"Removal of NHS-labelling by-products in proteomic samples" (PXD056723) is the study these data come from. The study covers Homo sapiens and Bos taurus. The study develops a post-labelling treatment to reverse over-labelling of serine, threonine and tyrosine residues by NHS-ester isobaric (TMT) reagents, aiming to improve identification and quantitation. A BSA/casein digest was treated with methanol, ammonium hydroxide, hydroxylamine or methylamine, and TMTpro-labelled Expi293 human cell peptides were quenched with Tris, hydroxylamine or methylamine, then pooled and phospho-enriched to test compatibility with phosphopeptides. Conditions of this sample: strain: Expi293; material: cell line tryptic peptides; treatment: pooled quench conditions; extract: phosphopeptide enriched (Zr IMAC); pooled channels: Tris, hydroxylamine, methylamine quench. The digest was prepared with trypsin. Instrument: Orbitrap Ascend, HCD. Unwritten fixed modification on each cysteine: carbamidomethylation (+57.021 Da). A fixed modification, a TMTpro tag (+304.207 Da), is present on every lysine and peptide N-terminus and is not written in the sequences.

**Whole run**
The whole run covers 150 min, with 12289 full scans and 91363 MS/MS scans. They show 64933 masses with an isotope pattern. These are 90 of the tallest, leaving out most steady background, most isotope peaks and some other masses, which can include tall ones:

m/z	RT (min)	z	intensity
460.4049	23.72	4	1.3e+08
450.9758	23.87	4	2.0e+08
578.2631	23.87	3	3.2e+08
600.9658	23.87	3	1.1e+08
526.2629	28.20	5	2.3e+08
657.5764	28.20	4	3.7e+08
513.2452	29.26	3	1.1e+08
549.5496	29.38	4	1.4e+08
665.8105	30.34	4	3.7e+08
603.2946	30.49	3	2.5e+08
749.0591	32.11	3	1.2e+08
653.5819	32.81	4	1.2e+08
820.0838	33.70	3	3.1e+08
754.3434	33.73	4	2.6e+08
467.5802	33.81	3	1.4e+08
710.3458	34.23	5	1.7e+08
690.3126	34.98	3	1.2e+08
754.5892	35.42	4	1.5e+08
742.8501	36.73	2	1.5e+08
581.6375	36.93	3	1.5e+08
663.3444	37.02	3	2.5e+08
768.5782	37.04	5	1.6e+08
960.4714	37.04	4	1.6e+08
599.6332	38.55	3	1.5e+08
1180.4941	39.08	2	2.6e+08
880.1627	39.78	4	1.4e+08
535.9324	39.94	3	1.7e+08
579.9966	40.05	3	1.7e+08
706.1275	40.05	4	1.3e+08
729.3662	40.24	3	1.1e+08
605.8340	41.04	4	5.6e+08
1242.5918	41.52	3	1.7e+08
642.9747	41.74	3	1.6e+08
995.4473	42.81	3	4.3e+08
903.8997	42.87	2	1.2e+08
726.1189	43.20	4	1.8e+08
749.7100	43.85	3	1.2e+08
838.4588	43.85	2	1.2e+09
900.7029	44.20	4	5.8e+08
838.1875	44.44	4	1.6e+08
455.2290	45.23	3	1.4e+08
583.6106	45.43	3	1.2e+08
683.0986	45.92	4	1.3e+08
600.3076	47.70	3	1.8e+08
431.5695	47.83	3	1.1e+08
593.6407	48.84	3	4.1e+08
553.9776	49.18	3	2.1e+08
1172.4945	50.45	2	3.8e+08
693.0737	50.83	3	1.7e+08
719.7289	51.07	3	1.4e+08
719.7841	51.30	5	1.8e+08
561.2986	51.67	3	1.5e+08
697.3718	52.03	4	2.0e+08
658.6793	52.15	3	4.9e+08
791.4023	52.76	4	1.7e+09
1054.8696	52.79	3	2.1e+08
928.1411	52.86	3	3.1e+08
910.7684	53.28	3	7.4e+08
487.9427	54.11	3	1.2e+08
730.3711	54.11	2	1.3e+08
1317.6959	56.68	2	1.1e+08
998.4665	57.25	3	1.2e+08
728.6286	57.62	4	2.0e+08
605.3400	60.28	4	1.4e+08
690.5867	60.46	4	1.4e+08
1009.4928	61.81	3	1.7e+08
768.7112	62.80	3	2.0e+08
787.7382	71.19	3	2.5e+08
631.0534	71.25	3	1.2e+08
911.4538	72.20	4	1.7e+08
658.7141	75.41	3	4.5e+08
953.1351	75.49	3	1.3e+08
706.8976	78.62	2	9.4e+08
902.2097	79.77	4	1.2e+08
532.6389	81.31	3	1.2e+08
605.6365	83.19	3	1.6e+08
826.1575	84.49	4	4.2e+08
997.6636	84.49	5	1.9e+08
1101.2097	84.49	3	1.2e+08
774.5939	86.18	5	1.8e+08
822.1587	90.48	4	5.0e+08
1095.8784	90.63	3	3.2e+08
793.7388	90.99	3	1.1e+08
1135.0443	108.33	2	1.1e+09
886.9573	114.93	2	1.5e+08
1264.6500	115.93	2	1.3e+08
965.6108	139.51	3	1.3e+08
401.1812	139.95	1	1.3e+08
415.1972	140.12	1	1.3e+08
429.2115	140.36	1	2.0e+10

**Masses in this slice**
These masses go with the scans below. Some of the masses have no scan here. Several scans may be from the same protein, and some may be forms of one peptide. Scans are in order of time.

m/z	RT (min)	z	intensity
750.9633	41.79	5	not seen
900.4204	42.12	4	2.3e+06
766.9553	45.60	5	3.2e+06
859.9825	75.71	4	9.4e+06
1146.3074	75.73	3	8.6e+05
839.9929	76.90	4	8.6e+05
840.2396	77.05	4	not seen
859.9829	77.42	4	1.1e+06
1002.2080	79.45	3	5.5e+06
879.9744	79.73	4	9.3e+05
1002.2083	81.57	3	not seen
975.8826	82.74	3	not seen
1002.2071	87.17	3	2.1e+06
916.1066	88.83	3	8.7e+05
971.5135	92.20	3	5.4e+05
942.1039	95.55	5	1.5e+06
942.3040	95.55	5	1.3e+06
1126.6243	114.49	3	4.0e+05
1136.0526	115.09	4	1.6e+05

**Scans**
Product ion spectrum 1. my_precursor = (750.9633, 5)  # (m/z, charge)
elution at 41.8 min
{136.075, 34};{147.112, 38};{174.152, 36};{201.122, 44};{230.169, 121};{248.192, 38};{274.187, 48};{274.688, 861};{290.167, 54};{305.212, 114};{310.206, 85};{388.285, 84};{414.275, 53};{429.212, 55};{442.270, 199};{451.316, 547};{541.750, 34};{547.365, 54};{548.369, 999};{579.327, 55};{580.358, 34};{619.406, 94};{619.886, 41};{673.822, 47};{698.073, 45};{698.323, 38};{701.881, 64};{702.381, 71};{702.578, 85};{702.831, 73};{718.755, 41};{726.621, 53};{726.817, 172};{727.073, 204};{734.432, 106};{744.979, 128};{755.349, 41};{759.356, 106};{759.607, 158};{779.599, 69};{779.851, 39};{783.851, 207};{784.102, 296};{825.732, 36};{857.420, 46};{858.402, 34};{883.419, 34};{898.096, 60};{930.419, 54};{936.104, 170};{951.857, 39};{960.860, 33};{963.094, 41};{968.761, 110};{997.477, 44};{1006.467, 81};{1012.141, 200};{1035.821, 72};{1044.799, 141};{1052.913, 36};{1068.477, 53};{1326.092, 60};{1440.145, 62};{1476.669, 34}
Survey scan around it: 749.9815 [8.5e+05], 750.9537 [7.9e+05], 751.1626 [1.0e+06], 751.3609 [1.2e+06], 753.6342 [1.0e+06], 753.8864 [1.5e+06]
Peak identities: 136.075: imm(Y), 201.122: int VT, 274.688: y2 2+, 290.167: b2 2+, 305.212: intact tag, 310.206: y3 2+, 414.275: a1, 429.212: b4 2+, 442.270: b1, 451.316: y1, 548.369: y2, 579.327: b2, 619.406: y3, 734.432: y4, 857.420: b4, 858.402: b16 3+, 930.419: b18 3+, 968.761: b19 3+, 1044.799: b21 3+, 1068.477: b22 3+
Putative peptide: HHYDS[Phospho]DEKSETRENGVTDDLDAPK
Confidence in the match: 0.30
Also possible: HHYDSDEKS[Phospho]ETRENGVTDDLDAPK (prob. 0.30); HHYDSDEKSETRENGVT[Phospho]DDLDAPK (prob. 0.15); HHYDSDEKSET[Phospho]RENGVTDDLDAPK (prob. 0.10)
The fragments leave the site open.
Protein: ATP-dependent RNA helicase DDX50 (DDX50, Q9BQ39)

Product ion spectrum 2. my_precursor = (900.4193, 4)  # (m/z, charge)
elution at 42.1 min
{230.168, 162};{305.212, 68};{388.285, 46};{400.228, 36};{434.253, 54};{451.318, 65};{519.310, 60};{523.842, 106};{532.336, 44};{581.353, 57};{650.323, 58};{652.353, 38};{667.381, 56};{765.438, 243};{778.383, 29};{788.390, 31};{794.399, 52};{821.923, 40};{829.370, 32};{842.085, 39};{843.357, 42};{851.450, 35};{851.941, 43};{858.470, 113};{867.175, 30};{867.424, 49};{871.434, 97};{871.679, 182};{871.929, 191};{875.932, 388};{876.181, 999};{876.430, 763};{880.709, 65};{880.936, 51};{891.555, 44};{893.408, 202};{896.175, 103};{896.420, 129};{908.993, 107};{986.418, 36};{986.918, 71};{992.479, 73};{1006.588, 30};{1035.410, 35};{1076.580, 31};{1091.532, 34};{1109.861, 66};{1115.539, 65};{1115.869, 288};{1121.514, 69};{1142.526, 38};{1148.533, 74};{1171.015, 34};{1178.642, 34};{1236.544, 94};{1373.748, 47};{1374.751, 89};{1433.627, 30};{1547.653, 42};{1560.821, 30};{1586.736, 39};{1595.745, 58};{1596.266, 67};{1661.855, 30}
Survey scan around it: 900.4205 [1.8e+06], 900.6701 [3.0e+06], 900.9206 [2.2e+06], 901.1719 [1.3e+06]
Peak identities: 305.212: intact tag, 434.253: b1, 451.318: y1, 523.842: y3 2+, 581.353: y4 2+, 650.323: b3, 667.381: y6 2+, 765.438: y8 2+, 778.383: b4, 788.390: y15 3+, 858.470: y10 2+, 875.932: prec-H3PO4 4+, 876.181: prec-H3PO4 4+ isotope, 876.430: prec-H3PO4 4+ 2nd isotope, 893.408: b5, 896.175: prec-NH3 4+, 896.420: prec-NH3 4+ isotope, 908.993: y11 2+, 986.418: b15-H3PO4 2+, 986.918: b15-H3PO4 2+ isotope, 992.479: b6, 1035.410: b15 2+, 1121.514: b7, 1236.544: b8, 1433.627: b10-H3PO4, 1547.653: b11-H3PO4
Putative peptide: ESEQDVEDS[Phospho]QNHTGEPVGDDYKK
Confidence in the match: 0.98
Also possible: none in contention
Protein: Uncharacterized protein FAM241A (FAM241A, Q8N8J7)

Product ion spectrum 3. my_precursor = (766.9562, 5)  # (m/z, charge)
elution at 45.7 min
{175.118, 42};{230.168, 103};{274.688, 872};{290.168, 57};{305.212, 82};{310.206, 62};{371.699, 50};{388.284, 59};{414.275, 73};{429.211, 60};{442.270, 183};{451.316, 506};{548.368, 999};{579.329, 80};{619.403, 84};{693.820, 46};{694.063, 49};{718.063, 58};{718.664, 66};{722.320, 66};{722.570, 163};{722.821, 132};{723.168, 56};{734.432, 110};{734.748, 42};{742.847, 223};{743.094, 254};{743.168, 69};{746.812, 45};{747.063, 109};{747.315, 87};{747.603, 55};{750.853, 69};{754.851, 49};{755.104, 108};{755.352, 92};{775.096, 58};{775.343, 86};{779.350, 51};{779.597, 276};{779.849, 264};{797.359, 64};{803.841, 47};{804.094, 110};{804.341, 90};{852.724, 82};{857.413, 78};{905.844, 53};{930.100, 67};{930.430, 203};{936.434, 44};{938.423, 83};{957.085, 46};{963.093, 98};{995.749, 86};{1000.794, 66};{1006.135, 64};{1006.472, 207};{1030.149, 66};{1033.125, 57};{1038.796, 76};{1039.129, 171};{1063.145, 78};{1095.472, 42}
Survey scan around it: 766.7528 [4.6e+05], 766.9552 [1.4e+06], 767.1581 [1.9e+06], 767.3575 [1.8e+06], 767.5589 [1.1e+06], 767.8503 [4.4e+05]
Peak identities: 274.688: y2 2+, 290.168: b2 2+, 305.212: intact tag, 310.206: y3 2+, 371.699: b3 2+, 414.275: a1, 429.211: b4 2+, 442.270: b1, 451.316: y1, 548.368: y2, 579.329: b2, 619.403: y3, 734.432: y4, 857.413: b4
Putative peptide: HHYDS[Phospho]DEKS[Phospho]ETRENGVTDDLDAPK
Confidence in the match: 0.35
Also possible: HHYDSDEKS[Phospho]ET[Phospho]RENGVTDDLDAPK (prob. 0.10); HHYDS[Phospho]DEKSET[Phospho]RENGVTDDLDAPK (prob. 0.10); HHYDSDEKS[Phospho]ETRENGVT[Phospho]DDLDAPK (prob. 0.10)
The fragments leave the site open.
Protein: ATP-dependent RNA helicase DDX50 (DDX50, Q9BQ39), if the peptide is right

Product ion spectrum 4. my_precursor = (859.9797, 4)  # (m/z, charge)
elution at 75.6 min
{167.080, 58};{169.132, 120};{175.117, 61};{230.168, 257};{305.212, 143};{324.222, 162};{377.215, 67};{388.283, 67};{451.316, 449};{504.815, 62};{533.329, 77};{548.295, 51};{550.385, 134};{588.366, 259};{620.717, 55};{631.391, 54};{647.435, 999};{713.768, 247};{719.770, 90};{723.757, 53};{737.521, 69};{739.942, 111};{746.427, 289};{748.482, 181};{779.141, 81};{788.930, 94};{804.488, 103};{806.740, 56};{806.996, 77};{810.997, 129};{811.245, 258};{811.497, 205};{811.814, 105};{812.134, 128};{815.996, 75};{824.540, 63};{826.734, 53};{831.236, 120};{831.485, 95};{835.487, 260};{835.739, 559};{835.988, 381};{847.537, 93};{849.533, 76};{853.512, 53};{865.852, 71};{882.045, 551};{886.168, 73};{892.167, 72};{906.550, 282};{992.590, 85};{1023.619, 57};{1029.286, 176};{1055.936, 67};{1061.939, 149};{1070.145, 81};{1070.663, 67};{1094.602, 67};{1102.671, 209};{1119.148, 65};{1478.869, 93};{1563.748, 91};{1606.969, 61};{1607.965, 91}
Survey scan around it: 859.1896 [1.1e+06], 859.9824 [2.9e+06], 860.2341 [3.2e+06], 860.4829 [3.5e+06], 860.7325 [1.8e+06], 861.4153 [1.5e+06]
Peak identities: 305.212: intact tag, 324.222: y3 2+, 451.316: y1, 504.815: b4 2+, 533.329: b5 2+, 550.385: y2, 631.391: b7 2+, 647.435: y3, 739.942: y12-H3PO4 2+, 748.482: y4, 788.930: y12 2+, 824.540: b2, 835.487: prec-H3PO4 4+, 835.739: prec-H3PO4 4+ isotope, 835.988: prec-H3PO4 4+ 2nd isotope, 847.537: b8 2+, 849.533: y5, 882.045: b9-H3PO4 2+, 906.550: y6, 1102.671: y8, 1119.148: b13-H3PO4 2+, 1478.869: y12-H3PO4
Putative peptide: KSPSGPVKS[Phospho]PPLS[Phospho]PVGTTPVK
Confidence in the match: 0.99
Also possible: none in contention
Protein: Ashwin (C2orf49, Q9BVC5)

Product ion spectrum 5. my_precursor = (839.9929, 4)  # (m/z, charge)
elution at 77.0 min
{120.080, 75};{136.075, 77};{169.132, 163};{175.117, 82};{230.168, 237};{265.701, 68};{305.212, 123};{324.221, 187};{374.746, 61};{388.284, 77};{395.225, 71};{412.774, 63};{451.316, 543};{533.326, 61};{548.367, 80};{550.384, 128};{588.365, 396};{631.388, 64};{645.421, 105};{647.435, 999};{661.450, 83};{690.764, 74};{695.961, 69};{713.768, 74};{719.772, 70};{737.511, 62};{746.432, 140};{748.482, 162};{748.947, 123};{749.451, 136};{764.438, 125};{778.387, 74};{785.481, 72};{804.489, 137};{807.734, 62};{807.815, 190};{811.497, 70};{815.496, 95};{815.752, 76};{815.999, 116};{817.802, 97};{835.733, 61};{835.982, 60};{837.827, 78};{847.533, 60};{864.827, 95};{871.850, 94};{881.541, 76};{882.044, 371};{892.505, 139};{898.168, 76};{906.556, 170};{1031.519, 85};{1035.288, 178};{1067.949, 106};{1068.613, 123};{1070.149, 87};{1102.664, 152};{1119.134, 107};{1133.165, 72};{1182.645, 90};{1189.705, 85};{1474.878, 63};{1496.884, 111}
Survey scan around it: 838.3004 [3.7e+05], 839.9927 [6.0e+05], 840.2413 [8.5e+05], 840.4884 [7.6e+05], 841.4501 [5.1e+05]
Compared with scan 4, this peptide measures about 79.95 Da lighter. Shared peaks include that scan's b8 2+, y1, y2, y3, y3 2+, y4, y6 and y8. Moved by the same mass, divided by the ion's charge: scan 4's y12 2+ to 748.947.
Peak identities: 305.212: intact tag, 324.221: y3 2+, 374.746: y4 2+, 395.225: int PPLS, 412.774: b2 2+, 451.316: y1, 533.326: b5 2+, 550.384: y2, 631.388: b7 2+, 647.435: y3, 737.511: b1, 748.482: y4, 748.947: y12 2+, 749.451: y12 2+ isotope, 815.496: prec-H3PO4 4+, 815.752: prec-H3PO4 4+ isotope, 815.999: prec-H3PO4 4+ 2nd isotope, 817.802: b15 3+, 835.733: prec-NH3 4+, 835.982: prec-NH3 4+ isotope, 847.533: b8 2+, 882.044: b9-H3PO4 2+, 906.556: y6, 1102.664: y8, 1119.134: b13-H2O 2+, 1189.705: y9, 1496.884: y12
Putative peptide: KSPSGPVKS[Phospho]PPLSPVGTTPVK
Confidence in the match: 0.99
Also possible: none in contention
Protein: Ashwin (C2orf49, Q9BVC5)

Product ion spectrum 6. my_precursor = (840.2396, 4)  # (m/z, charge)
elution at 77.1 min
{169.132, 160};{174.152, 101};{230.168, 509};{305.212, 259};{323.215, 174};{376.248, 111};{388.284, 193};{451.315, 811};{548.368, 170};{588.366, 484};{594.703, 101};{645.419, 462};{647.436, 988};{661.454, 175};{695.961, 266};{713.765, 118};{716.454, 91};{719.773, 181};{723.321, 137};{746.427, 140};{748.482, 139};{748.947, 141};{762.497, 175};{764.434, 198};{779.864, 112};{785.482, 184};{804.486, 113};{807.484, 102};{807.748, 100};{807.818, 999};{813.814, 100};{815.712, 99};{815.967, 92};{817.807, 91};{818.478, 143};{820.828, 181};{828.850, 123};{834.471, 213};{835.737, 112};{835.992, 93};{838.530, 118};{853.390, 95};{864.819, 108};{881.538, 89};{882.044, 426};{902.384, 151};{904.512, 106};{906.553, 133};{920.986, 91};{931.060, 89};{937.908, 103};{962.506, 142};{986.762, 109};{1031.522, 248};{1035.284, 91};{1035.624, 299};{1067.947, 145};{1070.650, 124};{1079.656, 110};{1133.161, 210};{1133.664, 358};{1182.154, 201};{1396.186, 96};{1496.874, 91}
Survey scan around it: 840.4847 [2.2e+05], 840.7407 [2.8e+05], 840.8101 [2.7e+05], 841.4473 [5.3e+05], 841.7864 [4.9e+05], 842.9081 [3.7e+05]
Peak identities: 305.212: intact tag, 451.315: y1, 647.436: y3, 716.454: int PVKS, 748.482: y4, 748.947: y12 2+, 817.807: b15 3+, 818.478: y19 3+, 835.737: prec-NH3 4+, 835.992: prec-NH3 4+ isotope, 838.530: b8-H3PO4 2+, 882.044: b9-H3PO4 2+, 904.512: b2, 906.553: y6, 1035.624: b12-H3PO4 2+, 1496.874: y12
Putative peptide: KS[Phospho]PSGPVKSPPLSPVGTTPVK as its M+1 isotope
Confidence in the match: 0.65
Also possible: KSPS[Phospho]GPVKSPPLSPVGTTPVK as its M+1 isotope (prob. 0.15); KSPSGPVKS[Phospho]PPLSPVGTTPVK as its M+1 isotope (prob. 0.05)
The fragments leave the site open.
Protein: Ashwin (C2orf49, Q9BVC5)

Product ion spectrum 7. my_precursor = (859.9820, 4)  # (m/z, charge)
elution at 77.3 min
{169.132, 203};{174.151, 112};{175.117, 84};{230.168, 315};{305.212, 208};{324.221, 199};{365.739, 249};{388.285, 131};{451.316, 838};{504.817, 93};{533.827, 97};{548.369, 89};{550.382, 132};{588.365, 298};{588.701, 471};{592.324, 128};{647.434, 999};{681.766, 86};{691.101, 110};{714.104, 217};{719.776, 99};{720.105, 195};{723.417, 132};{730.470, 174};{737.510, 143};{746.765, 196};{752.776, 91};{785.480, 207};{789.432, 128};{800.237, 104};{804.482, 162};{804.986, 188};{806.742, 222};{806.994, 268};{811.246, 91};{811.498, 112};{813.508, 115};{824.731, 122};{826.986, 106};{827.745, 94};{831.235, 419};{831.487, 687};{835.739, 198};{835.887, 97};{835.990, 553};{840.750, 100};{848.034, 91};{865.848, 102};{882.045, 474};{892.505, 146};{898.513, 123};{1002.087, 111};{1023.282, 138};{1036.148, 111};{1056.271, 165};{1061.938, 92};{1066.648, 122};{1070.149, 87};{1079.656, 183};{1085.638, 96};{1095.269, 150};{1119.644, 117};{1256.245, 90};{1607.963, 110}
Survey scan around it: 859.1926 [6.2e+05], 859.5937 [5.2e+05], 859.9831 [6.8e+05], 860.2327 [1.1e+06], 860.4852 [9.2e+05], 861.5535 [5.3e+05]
Same precursor as scan 4, but 2 min later. A modification may sit on another residue here, which would move the fragments between the two sites. The peaks in common include scan 4's b4 2+, y1, y2, y3 and y3 2+.
Peak identities: 305.212: intact tag, 324.221: y3 2+, 365.739: y4-H3PO4 2+, 451.316: y1, 504.817: b4 2+, 550.382: y2, 647.434: y3, 723.417: b12 3+, 730.470: y4-H3PO4, 737.510: b1, 882.045: b9-H3PO4 2+, 1256.245: b17-H3PO4 2+
Putative peptide: KSPSGPVKS[Phospho]PPLSPVGTT[Phospho]PVK
Confidence in the match: 0.80
Also possible: none in contention
Protein: Ashwin (C2orf49, Q9BVC5), if the peptide is right

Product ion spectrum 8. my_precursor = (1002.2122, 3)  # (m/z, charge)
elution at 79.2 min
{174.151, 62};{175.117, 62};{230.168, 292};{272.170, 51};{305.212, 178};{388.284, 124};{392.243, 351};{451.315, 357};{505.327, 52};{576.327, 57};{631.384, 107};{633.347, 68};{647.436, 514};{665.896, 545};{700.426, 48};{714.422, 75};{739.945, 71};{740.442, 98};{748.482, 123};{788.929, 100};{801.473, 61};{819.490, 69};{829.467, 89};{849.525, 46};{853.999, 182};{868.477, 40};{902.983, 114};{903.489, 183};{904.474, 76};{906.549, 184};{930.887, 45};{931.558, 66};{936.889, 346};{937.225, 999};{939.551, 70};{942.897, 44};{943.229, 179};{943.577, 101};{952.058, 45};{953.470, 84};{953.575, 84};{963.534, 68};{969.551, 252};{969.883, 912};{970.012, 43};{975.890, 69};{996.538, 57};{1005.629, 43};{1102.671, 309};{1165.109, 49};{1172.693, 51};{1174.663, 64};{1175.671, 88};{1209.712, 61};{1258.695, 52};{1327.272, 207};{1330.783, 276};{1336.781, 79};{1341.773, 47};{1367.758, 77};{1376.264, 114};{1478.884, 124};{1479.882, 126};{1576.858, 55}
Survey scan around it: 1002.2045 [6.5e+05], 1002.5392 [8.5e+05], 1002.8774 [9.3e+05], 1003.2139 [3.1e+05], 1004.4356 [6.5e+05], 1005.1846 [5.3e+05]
Against scan 5, this peptide measures about 352.33 Da lighter. Shared peaks include that scan's y1, y3, y4, y6 and y8.
Peak identities: 305.212: intact tag, 392.243: b1, 451.315: y1, 576.327: b3, 631.384: b7 2+, 633.347: b4, 647.436: y3, 665.896: b8-H3PO4 2+, 714.422: b9-H3PO4 2+, 739.945: y12-H3PO4 2+, 740.442: y12-H3PO4 2+ isotope, 748.482: y4, 788.929: y12 2+, 801.473: a6, 819.490: b11-H3PO4 2+, 829.467: b6, 849.525: y5, 868.477: b11 2+, 902.983: b12-H3PO4 2+, 903.489: b12-H3PO4 2+ isotope, 906.549: y6, 969.551: prec-H3PO4 3+, 996.538: prec-NH3 3+, 1102.671: y8, 1330.783: b8-H3PO4, 1478.884: y12-H3PO4, 1479.882: y12-H3PO4 isotope, 1576.858: y12
Putative peptide: SPSGPVKS[Phospho]PPLS[Phospho]PVGTTPVK
Confidence in the match: 0.99
Also possible: none in contention
Protein: Ashwin (C2orf49, Q9BVC5)

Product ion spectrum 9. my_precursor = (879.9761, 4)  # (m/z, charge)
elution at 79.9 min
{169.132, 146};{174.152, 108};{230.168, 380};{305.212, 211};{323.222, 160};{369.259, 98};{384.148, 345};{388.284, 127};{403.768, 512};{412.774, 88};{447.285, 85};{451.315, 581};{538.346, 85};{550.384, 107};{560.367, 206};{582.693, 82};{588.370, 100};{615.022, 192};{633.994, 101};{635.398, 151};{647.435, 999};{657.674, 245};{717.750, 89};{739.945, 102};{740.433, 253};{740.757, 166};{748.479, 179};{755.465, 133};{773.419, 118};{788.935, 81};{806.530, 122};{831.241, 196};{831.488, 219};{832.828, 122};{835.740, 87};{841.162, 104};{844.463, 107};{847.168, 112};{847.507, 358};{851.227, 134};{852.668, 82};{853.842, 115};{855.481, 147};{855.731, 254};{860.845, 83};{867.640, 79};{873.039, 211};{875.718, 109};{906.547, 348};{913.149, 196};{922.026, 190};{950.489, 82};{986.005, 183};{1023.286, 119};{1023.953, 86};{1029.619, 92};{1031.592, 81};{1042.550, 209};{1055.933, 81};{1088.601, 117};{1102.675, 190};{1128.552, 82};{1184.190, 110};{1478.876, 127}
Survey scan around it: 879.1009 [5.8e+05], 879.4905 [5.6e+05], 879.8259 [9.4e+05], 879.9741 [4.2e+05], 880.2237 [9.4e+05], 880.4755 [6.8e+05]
Relative to scan 4, this peptide measures about 79.99 Da heavier. Recurring here: that scan's y1, y2, y3, y4, y6, y8 and y12 2+.
Peak identities: 305.212: intact tag, 369.259: b1 2+, 403.768: b2-H3PO4 2+, 451.315: y1, 550.384: y2, 647.435: y3, 739.945: y12-H3PO4 2+, 748.479: y4, 788.935: y12 2+, 806.530: b2-H3PO4, 855.481: prec-H3PO4 4+, 855.731: prec-H3PO4 4+ isotope, 875.718: prec-NH3 4+, 906.547: y6, 922.026: b9-H3PO4 2+, 1088.601: b4, 1102.675: y8, 1478.876: y12-H3PO4
Putative peptide: KS[Phospho]PSGPVKS[Phospho]PPLS[Phospho]PVGTTPVK
Confidence in the match: 0.90
Also possible: KS[Phospho]PS[Phospho]GPVKSPPLS[Phospho]PVGTTPVK (prob. 0.05)
The fragments leave the site open.
Protein: Ashwin (C2orf49, Q9BVC5)

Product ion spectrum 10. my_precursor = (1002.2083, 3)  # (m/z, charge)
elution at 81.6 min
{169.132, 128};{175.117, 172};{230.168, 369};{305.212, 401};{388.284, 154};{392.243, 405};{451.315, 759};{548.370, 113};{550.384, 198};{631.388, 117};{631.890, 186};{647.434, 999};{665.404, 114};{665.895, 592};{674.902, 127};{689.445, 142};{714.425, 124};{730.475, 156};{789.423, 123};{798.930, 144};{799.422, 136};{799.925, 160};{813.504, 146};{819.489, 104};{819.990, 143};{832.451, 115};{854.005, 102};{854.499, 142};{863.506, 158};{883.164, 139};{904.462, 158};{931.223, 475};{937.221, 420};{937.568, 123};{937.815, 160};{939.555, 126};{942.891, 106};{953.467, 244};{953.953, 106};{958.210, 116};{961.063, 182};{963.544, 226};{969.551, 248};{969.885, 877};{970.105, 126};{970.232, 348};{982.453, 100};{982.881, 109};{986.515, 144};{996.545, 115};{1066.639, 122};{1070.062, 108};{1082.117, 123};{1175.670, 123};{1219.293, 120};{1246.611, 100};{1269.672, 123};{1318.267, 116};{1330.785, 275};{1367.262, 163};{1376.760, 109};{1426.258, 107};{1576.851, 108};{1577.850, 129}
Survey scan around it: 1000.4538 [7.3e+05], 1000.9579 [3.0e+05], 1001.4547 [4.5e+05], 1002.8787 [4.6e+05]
Same precursor as scan 8, but 2 min later. A modification may sit on another residue here, which would move the fragments between the two sites. Shared peaks include scan 8's b1, b7 2+, y1, y3 and y12.
Peak identities: 305.212: intact tag, 392.243: b1, 451.315: y1, 550.384: y2, 631.388: b7 2+, 647.434: y3, 665.895: b8-H3PO4 2+, 714.425: b9-H3PO4 2+, 730.475: y4-H3PO4, 819.489: b11-H3PO4 2+, 819.990: b11-H3PO4 2+ isotope, 961.063: b14-H3PO4 2+, 969.551: prec-H3PO4 3+, 986.515: y6, 1269.672: y9, 1330.785: b8-H3PO4, 1576.851: y12, 1577.850: y12 isotope
Putative peptide: SPSGPVKS[Phospho]PPLSPVGTT[Phospho]PVK
Confidence in the match: 0.95
Also possible: none in contention
Protein: Ashwin (C2orf49, Q9BVC5)

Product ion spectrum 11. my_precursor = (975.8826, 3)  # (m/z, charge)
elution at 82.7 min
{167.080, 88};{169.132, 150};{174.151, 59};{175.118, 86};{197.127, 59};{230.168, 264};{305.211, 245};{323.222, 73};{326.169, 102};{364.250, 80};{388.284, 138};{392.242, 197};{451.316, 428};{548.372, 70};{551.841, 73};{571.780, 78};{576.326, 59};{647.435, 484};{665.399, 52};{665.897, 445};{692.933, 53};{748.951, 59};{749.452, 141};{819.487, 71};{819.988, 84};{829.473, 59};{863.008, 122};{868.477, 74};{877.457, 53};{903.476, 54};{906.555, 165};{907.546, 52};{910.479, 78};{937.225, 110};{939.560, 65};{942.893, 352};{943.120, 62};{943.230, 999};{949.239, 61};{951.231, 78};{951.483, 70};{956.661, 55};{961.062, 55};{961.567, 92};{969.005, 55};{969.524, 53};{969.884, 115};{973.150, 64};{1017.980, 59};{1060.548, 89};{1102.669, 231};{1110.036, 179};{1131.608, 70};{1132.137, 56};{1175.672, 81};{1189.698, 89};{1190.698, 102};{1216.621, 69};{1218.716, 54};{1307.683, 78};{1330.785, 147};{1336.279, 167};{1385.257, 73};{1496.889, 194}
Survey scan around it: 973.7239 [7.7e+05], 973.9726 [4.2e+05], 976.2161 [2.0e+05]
Peak identities: 169.132: int PV-CO, 197.127: int PV, 305.211: intact tag, 364.250: a1, 392.242: b1, 451.316: y1, 551.841: y8 2+, 576.326: b3, 647.435: y3, 665.897: b8-H3PO4 2+, 748.951: y12 2+, 749.452: y12 2+ isotope, 819.487: b11-H3PO4 2+, 819.988: b11-H3PO4 2+ isotope, 829.473: b6, 863.008: b12-H3PO4 2+, 868.477: b11 2+, 903.476: b12-NH3 2+, 906.555: y6, 942.893: prec-H3PO4 3+, 943.230: prec-H3PO4 3+ isotope, 961.062: b14-H3PO4 2+, 961.567: b14-H3PO4 2+ isotope, 969.884: prec-NH3 3+, 1102.669: y8, 1189.698: y9, 1190.698: y9 isotope, 1330.785: b8-H3PO4, 1496.889: y12
Putative peptide: SPSGPVKS[Phospho]PPLSPVGTTPVK as its M+1 isotope
Confidence in the match: 0.99
Also possible: none in contention
Protein: Ashwin (C2orf49, Q9BVC5)

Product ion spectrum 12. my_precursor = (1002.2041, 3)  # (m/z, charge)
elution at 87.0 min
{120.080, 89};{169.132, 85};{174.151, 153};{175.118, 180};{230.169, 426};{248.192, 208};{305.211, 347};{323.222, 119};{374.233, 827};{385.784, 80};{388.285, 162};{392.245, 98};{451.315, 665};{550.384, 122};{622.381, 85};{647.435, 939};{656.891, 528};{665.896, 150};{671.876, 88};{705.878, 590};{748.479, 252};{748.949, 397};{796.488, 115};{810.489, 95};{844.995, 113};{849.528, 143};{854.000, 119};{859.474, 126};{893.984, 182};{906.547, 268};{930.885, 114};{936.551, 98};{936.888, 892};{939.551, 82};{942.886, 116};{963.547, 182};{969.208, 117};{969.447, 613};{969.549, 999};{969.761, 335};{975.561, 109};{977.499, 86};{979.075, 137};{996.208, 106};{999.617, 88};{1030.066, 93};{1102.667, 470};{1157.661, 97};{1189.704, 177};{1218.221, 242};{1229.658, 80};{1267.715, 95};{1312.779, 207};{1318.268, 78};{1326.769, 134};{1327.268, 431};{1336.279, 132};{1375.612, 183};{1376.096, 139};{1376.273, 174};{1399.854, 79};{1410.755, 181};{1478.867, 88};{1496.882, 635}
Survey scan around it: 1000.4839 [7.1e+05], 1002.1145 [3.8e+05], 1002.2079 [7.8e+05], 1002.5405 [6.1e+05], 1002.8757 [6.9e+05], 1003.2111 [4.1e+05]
The same precursor as scan 10, but 5 min later. A modification may sit on another residue here, which would move the fragments between the two sites. Recurring here: scan 10's y1, y2 and y3.
Peak identities: 305.211: intact tag, 451.315: y1, 550.384: y2, 622.381: b7-H3PO4 2+, 647.435: y3, 705.878: b8-H3PO4 2+, 748.479: y4, 748.949: y12 2+, 849.528: y5, 859.474: b11-H3PO4 2+, 906.547: y6, 969.549: prec-H3PO4 3+, 996.208: prec-H2O 3+, 1102.667: y8, 1189.704: y9, 1218.221: y19-H3PO4 2+, 1410.755: b8-H3PO4, 1478.867: y12-H2O, 1496.882: y12
Putative peptide: S[Phospho]PSGPVKS[Phospho]PPLSPVGTTPVK
Confidence in the match: 0.80
Also possible: SPS[Phospho]GPVKS[Phospho]PPLSPVGTTPVK (prob. 0.15)
The fragments leave the site open.
Protein: Ashwin (C2orf49, Q9BVC5)

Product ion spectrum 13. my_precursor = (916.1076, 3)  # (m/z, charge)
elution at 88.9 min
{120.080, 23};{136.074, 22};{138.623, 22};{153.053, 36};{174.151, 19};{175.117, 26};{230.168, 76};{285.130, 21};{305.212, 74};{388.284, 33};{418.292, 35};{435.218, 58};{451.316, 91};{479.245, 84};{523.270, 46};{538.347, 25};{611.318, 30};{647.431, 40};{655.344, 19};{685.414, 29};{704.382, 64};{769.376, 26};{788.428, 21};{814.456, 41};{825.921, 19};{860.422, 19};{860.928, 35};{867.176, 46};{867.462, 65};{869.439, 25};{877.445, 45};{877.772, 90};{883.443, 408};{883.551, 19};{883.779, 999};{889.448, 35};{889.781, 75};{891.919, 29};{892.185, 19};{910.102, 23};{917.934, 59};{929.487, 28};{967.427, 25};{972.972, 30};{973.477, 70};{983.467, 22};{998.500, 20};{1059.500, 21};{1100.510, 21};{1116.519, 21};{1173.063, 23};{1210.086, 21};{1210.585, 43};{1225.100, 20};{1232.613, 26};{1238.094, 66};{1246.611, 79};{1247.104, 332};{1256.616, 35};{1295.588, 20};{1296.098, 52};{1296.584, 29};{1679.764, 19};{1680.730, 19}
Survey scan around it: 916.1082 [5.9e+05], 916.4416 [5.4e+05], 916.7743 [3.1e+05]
Peak identities: 120.080: imm(F), 305.212: intact tag, 418.292: b1, 451.316: y1, 538.347: y2, 685.414: y3, 704.382: b4, 769.376: b11 2+, 814.456: y4, 825.921: b12 2+, 860.422: b13-H3PO4 2+, 860.928: b13-H3PO4 2+ isotope, 883.443: prec-H3PO4 3+, 883.779: prec-H3PO4 3+ isotope, 910.102: prec-H2O 3+, 917.934: b14-H3PO4 2+, 929.487: y5, 972.972: y14-H3PO4 2+, 998.500: y6-H3PO4
Putative peptide: LNGDTEEGFNRLS[Phospho]DEFSK
Confidence in the match: 0.98
Also possible: none in contention
Protein: ATP-dependent RNA helicase DDX50 (DDX50, Q9BQ39)

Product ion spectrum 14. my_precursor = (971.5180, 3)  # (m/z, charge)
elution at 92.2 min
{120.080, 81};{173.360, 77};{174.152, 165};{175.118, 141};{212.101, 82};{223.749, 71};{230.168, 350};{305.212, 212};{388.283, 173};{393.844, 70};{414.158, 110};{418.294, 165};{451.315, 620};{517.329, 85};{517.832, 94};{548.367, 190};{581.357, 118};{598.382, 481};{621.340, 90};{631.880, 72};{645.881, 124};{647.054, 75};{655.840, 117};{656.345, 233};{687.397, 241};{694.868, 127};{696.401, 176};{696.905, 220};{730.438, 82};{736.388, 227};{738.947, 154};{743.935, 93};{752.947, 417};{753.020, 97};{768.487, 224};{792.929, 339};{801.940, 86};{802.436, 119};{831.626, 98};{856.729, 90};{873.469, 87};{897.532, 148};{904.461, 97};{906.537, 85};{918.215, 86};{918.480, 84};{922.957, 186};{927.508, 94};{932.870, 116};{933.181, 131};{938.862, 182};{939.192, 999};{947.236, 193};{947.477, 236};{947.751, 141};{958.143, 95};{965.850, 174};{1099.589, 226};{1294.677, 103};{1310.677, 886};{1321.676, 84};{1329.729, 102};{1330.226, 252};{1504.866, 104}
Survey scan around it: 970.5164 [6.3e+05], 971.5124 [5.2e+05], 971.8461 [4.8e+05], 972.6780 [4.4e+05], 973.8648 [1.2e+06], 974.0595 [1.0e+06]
Peak identities: 120.080: imm(F), 212.101: int PN, 305.212: intact tag, 414.158: int PNSD, 418.294: b1, 451.315: y1, 517.329: b4-H3PO4 2+, 517.832: b4-H3PO4 2+ isotope, 581.357: y2-NH3, 598.382: y2, 621.340: b5-H2O 2+, 645.881: b6-H3PO4 2+, 655.840: y9 2+, 694.868: b6 2+, 696.401: b7-H3PO4 2+, 696.905: b7-H3PO4 2+ isotope, 736.388: b7-H2O 2+, 752.947: b8-H3PO4 2+, 768.487: y4, 792.929: b8-H2O 2+, 801.940: b8 2+, 802.436: b8 2+ isotope, 897.532: y5, 938.862: prec-H3PO4 3+, 1099.589: y7, 1310.677: y9
Putative peptide: LKNS[Phospho]QETIPNSDEGIFK
Confidence in the match: 0.99
Also possible: none in contention
Protein: Doublecortin domain-containing protein 2 (DCDC2, Q9UHG0)

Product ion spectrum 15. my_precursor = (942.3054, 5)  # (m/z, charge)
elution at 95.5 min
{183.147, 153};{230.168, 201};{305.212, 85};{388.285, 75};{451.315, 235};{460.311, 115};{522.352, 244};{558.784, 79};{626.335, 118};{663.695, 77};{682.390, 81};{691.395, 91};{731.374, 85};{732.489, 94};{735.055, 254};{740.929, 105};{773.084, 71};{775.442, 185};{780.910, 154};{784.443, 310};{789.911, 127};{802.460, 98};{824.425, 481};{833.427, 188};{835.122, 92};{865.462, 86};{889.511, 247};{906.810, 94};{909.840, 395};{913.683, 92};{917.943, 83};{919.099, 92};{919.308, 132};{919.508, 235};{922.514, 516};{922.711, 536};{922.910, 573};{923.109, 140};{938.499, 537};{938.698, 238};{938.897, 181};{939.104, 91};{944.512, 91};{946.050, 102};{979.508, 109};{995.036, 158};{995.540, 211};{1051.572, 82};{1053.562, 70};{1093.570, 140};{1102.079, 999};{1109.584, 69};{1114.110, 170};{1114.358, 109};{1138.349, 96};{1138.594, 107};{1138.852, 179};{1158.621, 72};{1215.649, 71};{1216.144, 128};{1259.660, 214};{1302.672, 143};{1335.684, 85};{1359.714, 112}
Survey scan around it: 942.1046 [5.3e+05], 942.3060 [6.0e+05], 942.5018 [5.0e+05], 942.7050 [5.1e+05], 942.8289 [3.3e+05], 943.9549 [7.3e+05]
Peak identities: 305.212: intact tag, 451.315: y1, 460.311: b3-H3PO4 2+, 522.352: y2, 558.784: y7 2+, 691.395: b8-H3PO4 2+, 731.374: b8-H2O 2+, 735.055: y14 3+, 740.929: b9-H3PO4 2+, 780.910: b9-H2O 2+, 784.443: b10-H3PO4 2+, 789.911: b9 2+, 824.425: b10-H2O 2+, 833.427: b10 2+, 865.462: y5, 889.511: b12-H3PO4 2+, 938.499: b12 2+, 946.050: b13-H3PO4 2+, 979.508: y6, 995.036: b13 2+, 995.540: b13 2+ isotope, 1051.572: b14 2+, 1053.562: y13 2+, 1093.570: y14-NH3 2+, 1102.079: y14 2+, 1158.621: y15 2+, 1215.649: y16 2+, 1216.144: y16 2+ isotope, 1302.672: y18 2+
Putative peptide: KLS[Phospho]NSSSSVSPLILSSNLPVNNKTEHNNNDAK as its M+2 isotope
Confidence in the match: 0.65
Also possible: KLSNS[Phospho]SSSVSPLILSSNLPVNNKTEHNNNDAK as its M+2 isotope (prob. 0.10); KLSNSS[Phospho]SSVSPLILSSNLPVNNKTEHNNNDAK as its M+2 isotope (prob. 0.10); KLSNSSS[Phospho]SVSPLILSSNLPVNNKTEHNNNDAK as its M+2 isotope (prob. 0.05)
The fragments leave the site open.
Protein: Ashwin (C2orf49, Q9BVC5)

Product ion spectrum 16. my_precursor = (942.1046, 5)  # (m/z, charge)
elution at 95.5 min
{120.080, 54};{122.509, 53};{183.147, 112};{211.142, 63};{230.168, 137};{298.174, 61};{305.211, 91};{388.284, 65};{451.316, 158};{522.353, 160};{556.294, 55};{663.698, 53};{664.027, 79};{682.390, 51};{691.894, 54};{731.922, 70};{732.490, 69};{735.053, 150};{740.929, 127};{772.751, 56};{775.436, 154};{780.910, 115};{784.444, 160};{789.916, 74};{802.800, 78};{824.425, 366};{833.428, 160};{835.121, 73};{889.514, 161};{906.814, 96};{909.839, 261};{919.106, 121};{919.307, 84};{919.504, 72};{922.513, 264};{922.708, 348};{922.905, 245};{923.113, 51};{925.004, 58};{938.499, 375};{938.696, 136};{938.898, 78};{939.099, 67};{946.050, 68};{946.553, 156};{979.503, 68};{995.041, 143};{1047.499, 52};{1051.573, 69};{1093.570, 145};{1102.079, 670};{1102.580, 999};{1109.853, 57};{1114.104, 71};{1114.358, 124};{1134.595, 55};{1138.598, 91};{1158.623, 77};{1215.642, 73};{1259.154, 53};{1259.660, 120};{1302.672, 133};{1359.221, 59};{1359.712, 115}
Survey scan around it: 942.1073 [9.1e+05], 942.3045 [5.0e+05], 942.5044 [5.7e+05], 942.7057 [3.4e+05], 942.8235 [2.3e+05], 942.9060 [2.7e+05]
Peak identities: 183.147: int PL-CO, 211.142: int PL, 298.174: int SPL, 305.211: intact tag, 451.316: y1, 522.353: y2, 735.053: y14 3+, 740.929: b9-H3PO4 2+, 772.751: y15 3+, 780.910: b9-H2O 2+, 784.444: b10-H3PO4 2+, 789.916: b9 2+, 824.425: b10-H2O 2+, 833.428: b10 2+, 889.514: b12-H3PO4 2+, 938.499: b12 2+, 946.050: b13-H3PO4 2+, 946.553: b13-H3PO4 2+ isotope, 979.503: y6, 995.041: b13 2+, 1051.573: b14 2+, 1093.570: y14-NH3 2+, 1102.079: y14 2+, 1102.580: y14 2+ isotope, 1158.623: y15 2+, 1215.642: y16 2+, 1259.154: y17 2+, 1259.660: y17 2+ isotope, 1302.672: y18 2+, 1359.221: y19 2+, 1359.712: y19 2+ isotope
Putative peptide: KLSNSS[Phospho]SSVSPLILSSNLPVNNKTEHNNNDAK as its M+1 isotope
Confidence in the match: 0.20
Also possible: KLSNSSS[Phospho]SVSPLILSSNLPVNNKTEHNNNDAK as its M+1 isotope (prob. 0.20); KLSNS[Phospho]SSSVSPLILSSNLPVNNKTEHNNNDAK as its M+1 isotope (prob. 0.20); KLSNSSSS[Phospho]VSPLILSSNLPVNNKTEHNNNDAK as its M+1 isotope (prob. 0.15)
The fragments leave the site open.
Protein: Ashwin (C2orf49, Q9BVC5), if the peptide is right

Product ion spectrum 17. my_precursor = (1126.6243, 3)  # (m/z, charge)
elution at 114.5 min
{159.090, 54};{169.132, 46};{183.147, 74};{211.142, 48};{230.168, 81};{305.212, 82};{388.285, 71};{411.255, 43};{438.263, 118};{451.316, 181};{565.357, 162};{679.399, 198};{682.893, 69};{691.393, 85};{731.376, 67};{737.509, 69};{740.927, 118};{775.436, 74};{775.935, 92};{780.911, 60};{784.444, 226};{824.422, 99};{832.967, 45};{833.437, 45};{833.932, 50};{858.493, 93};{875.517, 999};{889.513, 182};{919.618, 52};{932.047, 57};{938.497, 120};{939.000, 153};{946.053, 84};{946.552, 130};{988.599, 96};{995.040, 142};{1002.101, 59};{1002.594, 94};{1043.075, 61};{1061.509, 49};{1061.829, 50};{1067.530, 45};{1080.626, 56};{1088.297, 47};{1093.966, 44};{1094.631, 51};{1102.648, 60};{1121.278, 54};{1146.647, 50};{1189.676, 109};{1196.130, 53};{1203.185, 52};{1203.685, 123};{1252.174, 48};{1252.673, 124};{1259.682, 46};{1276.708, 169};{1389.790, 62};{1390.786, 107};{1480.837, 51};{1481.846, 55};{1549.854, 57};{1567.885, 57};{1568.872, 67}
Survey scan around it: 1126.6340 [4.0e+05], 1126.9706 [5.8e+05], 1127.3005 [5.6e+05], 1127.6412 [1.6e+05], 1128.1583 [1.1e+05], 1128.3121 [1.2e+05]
Peak identities: 183.147: int PL-CO, 211.142: int PL, 305.212: intact tag, 411.255: int SPLI, 438.263: y5 2+, 451.316: y1, 565.357: y2, 679.399: y3, 691.393: b8-H3PO4 2+, 731.376: b8-H2O 2+, 737.509: b1, 740.927: b9-H3PO4 2+, 780.911: b9-H2O 2+, 784.444: b10-H3PO4 2+, 824.422: b10-H2O 2+, 832.967: b11-H3PO4 2+, 833.437: b10 2+, 833.932: b10 2+ isotope, 858.493: y5-NH3, 875.517: y5, 889.513: b12-H3PO4 2+, 919.618: b3-H3PO4, 938.497: b12 2+, 939.000: b12 2+ isotope, 946.053: b13-H3PO4 2+, 946.552: b13-H3PO4 2+ isotope, 988.599: y6, 995.040: b13 2+, 1002.594: b14-H3PO4 2+, 1043.075: b14-NH3 2+, 1093.966: prec-H3PO4 3+, 1102.648: y7, 1146.647: b17-H3PO4 2+, 1189.676: y8, 1203.185: b18-H3PO4 2+, 1203.685: b18-H3PO4 2+ isotope, 1252.174: b18 2+, 1252.673: b18 2+ isotope, 1259.682: y9-NH3, 1276.708: y9, 1389.790: y10, 1480.837: b9-H3PO4, 1481.846: b9-H3PO4 isotope, 1567.885: b10-H3PO4
Putative peptide: KLS[Phospho]NSSSSVSPLILSSNLPVNNK
Confidence in the match: 0.25
Also possible: KLSNSS[Phospho]SSVSPLILSSNLPVNNK (prob. 0.20); KLSNSSSS[Phospho]VSPLILSSNLPVNNK (prob. 0.20); KLSNSSS[Phospho]SVSPLILSSNLPVNNK (prob. 0.20)
The fragments leave the site open.
Protein: Ashwin (C2orf49, Q9BVC5), if the peptide is right

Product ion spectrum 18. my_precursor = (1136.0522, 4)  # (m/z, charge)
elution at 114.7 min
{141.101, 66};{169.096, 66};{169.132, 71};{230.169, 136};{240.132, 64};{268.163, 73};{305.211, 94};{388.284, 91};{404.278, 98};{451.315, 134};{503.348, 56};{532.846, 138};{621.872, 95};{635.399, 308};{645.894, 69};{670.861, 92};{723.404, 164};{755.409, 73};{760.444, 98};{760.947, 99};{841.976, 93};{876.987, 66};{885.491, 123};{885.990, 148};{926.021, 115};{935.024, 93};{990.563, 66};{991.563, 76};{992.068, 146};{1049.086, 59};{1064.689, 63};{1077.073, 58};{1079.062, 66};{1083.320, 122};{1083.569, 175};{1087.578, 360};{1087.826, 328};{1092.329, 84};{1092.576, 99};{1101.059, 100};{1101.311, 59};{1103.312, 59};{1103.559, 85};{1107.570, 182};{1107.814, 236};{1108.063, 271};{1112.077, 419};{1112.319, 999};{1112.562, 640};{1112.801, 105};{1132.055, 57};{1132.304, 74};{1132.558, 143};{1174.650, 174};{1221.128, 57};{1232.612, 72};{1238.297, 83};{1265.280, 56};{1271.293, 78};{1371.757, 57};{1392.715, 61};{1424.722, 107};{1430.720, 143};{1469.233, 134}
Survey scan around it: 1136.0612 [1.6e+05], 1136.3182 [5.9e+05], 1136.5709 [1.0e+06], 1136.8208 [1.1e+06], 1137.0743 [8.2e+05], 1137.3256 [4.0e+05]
Peak identities: no ion series assigned
Putative peptide: unidentified

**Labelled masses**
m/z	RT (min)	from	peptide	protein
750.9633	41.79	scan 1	HHYDS[Phospho]DEKSETRENGVTDDLDAPK (site uncertain)	DDX50
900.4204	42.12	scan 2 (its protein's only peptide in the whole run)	ESEQDVEDS[Phospho]QNHTGEPVGDDYKK	FAM241A (rests on one peptide)
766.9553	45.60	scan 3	HHYDS[Phospho]DEKS[Phospho]ETRENGVTDDLDAPK (only a guess)	DDX50, if the peptide is right
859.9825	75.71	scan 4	KSPSGPVKS[Phospho]PPLS[Phospho]PVGTTPVK	C2orf49
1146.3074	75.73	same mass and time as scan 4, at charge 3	KSPSGPVKS[Phospho]PPLS[Phospho]PVGTTPVK	C2orf49
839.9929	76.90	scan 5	KSPSGPVKS[Phospho]PPLSPVGTTPVK	C2orf49
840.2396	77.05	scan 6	KS[Phospho]PSGPVKSPPLSPVGTTPVK as its M+1 isotope (site uncertain)	C2orf49
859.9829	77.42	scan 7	KSPSGPVKS[Phospho]PPLSPVGTT[Phospho]PVK (uncertain)	C2orf49, if the peptide is right
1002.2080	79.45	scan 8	SPSGPVKS[Phospho]PPLS[Phospho]PVGTTPVK	C2orf49
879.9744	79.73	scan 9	KS[Phospho]PSGPVKS[Phospho]PPLS[Phospho]PVGTTPVK (site uncertain)	C2orf49
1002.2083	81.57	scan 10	SPSGPVKS[Phospho]PPLSPVGTT[Phospho]PVK	C2orf49
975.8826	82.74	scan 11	SPSGPVKS[Phospho]PPLSPVGTTPVK as its M+1 isotope	C2orf49
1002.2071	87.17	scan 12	S[Phospho]PSGPVKS[Phospho]PPLSPVGTTPVK (site uncertain)	C2orf49
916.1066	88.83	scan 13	LNGDTEEGFNRLS[Phospho]DEFSK	DDX50
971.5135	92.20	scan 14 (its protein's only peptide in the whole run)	LKNS[Phospho]QETIPNSDEGIFK	DCDC2 (rests on one peptide)
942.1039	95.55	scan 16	KLSNSS[Phospho]SSVSPLILSSNLPVNNKTEHNNNDAK as its M+1 isotope (only a guess)	C2orf49, if the peptide is right
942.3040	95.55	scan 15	KLS[Phospho]NSSSSVSPLILSSNLPVNNKTEHNNNDAK as its M+2 isotope (site uncertain)	C2orf49
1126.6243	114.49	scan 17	KLS[Phospho]NSSSSVSPLILSSNLPVNNK (only a guess)	C2orf49, if the peptide is right
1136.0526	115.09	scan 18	not assigned	-

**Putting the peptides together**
- Scans 1 and 13: 2 peptides of ATP-dependent RNA helicase DDX50 (DDX50, Q9BQ39). These scans cover residues 37-60 and 70-87 of its 737 residues. Scan 3 may belong here too.
- Scans 4, 5, 6, 8, 9, 10, 11, 12 and 15: 3 peptides of Ashwin (C2orf49, Q9BVC5). These scans cover residues 141-172 and 181-201 of its 232 residues. Scans 7, 16 and 17 may belong here too.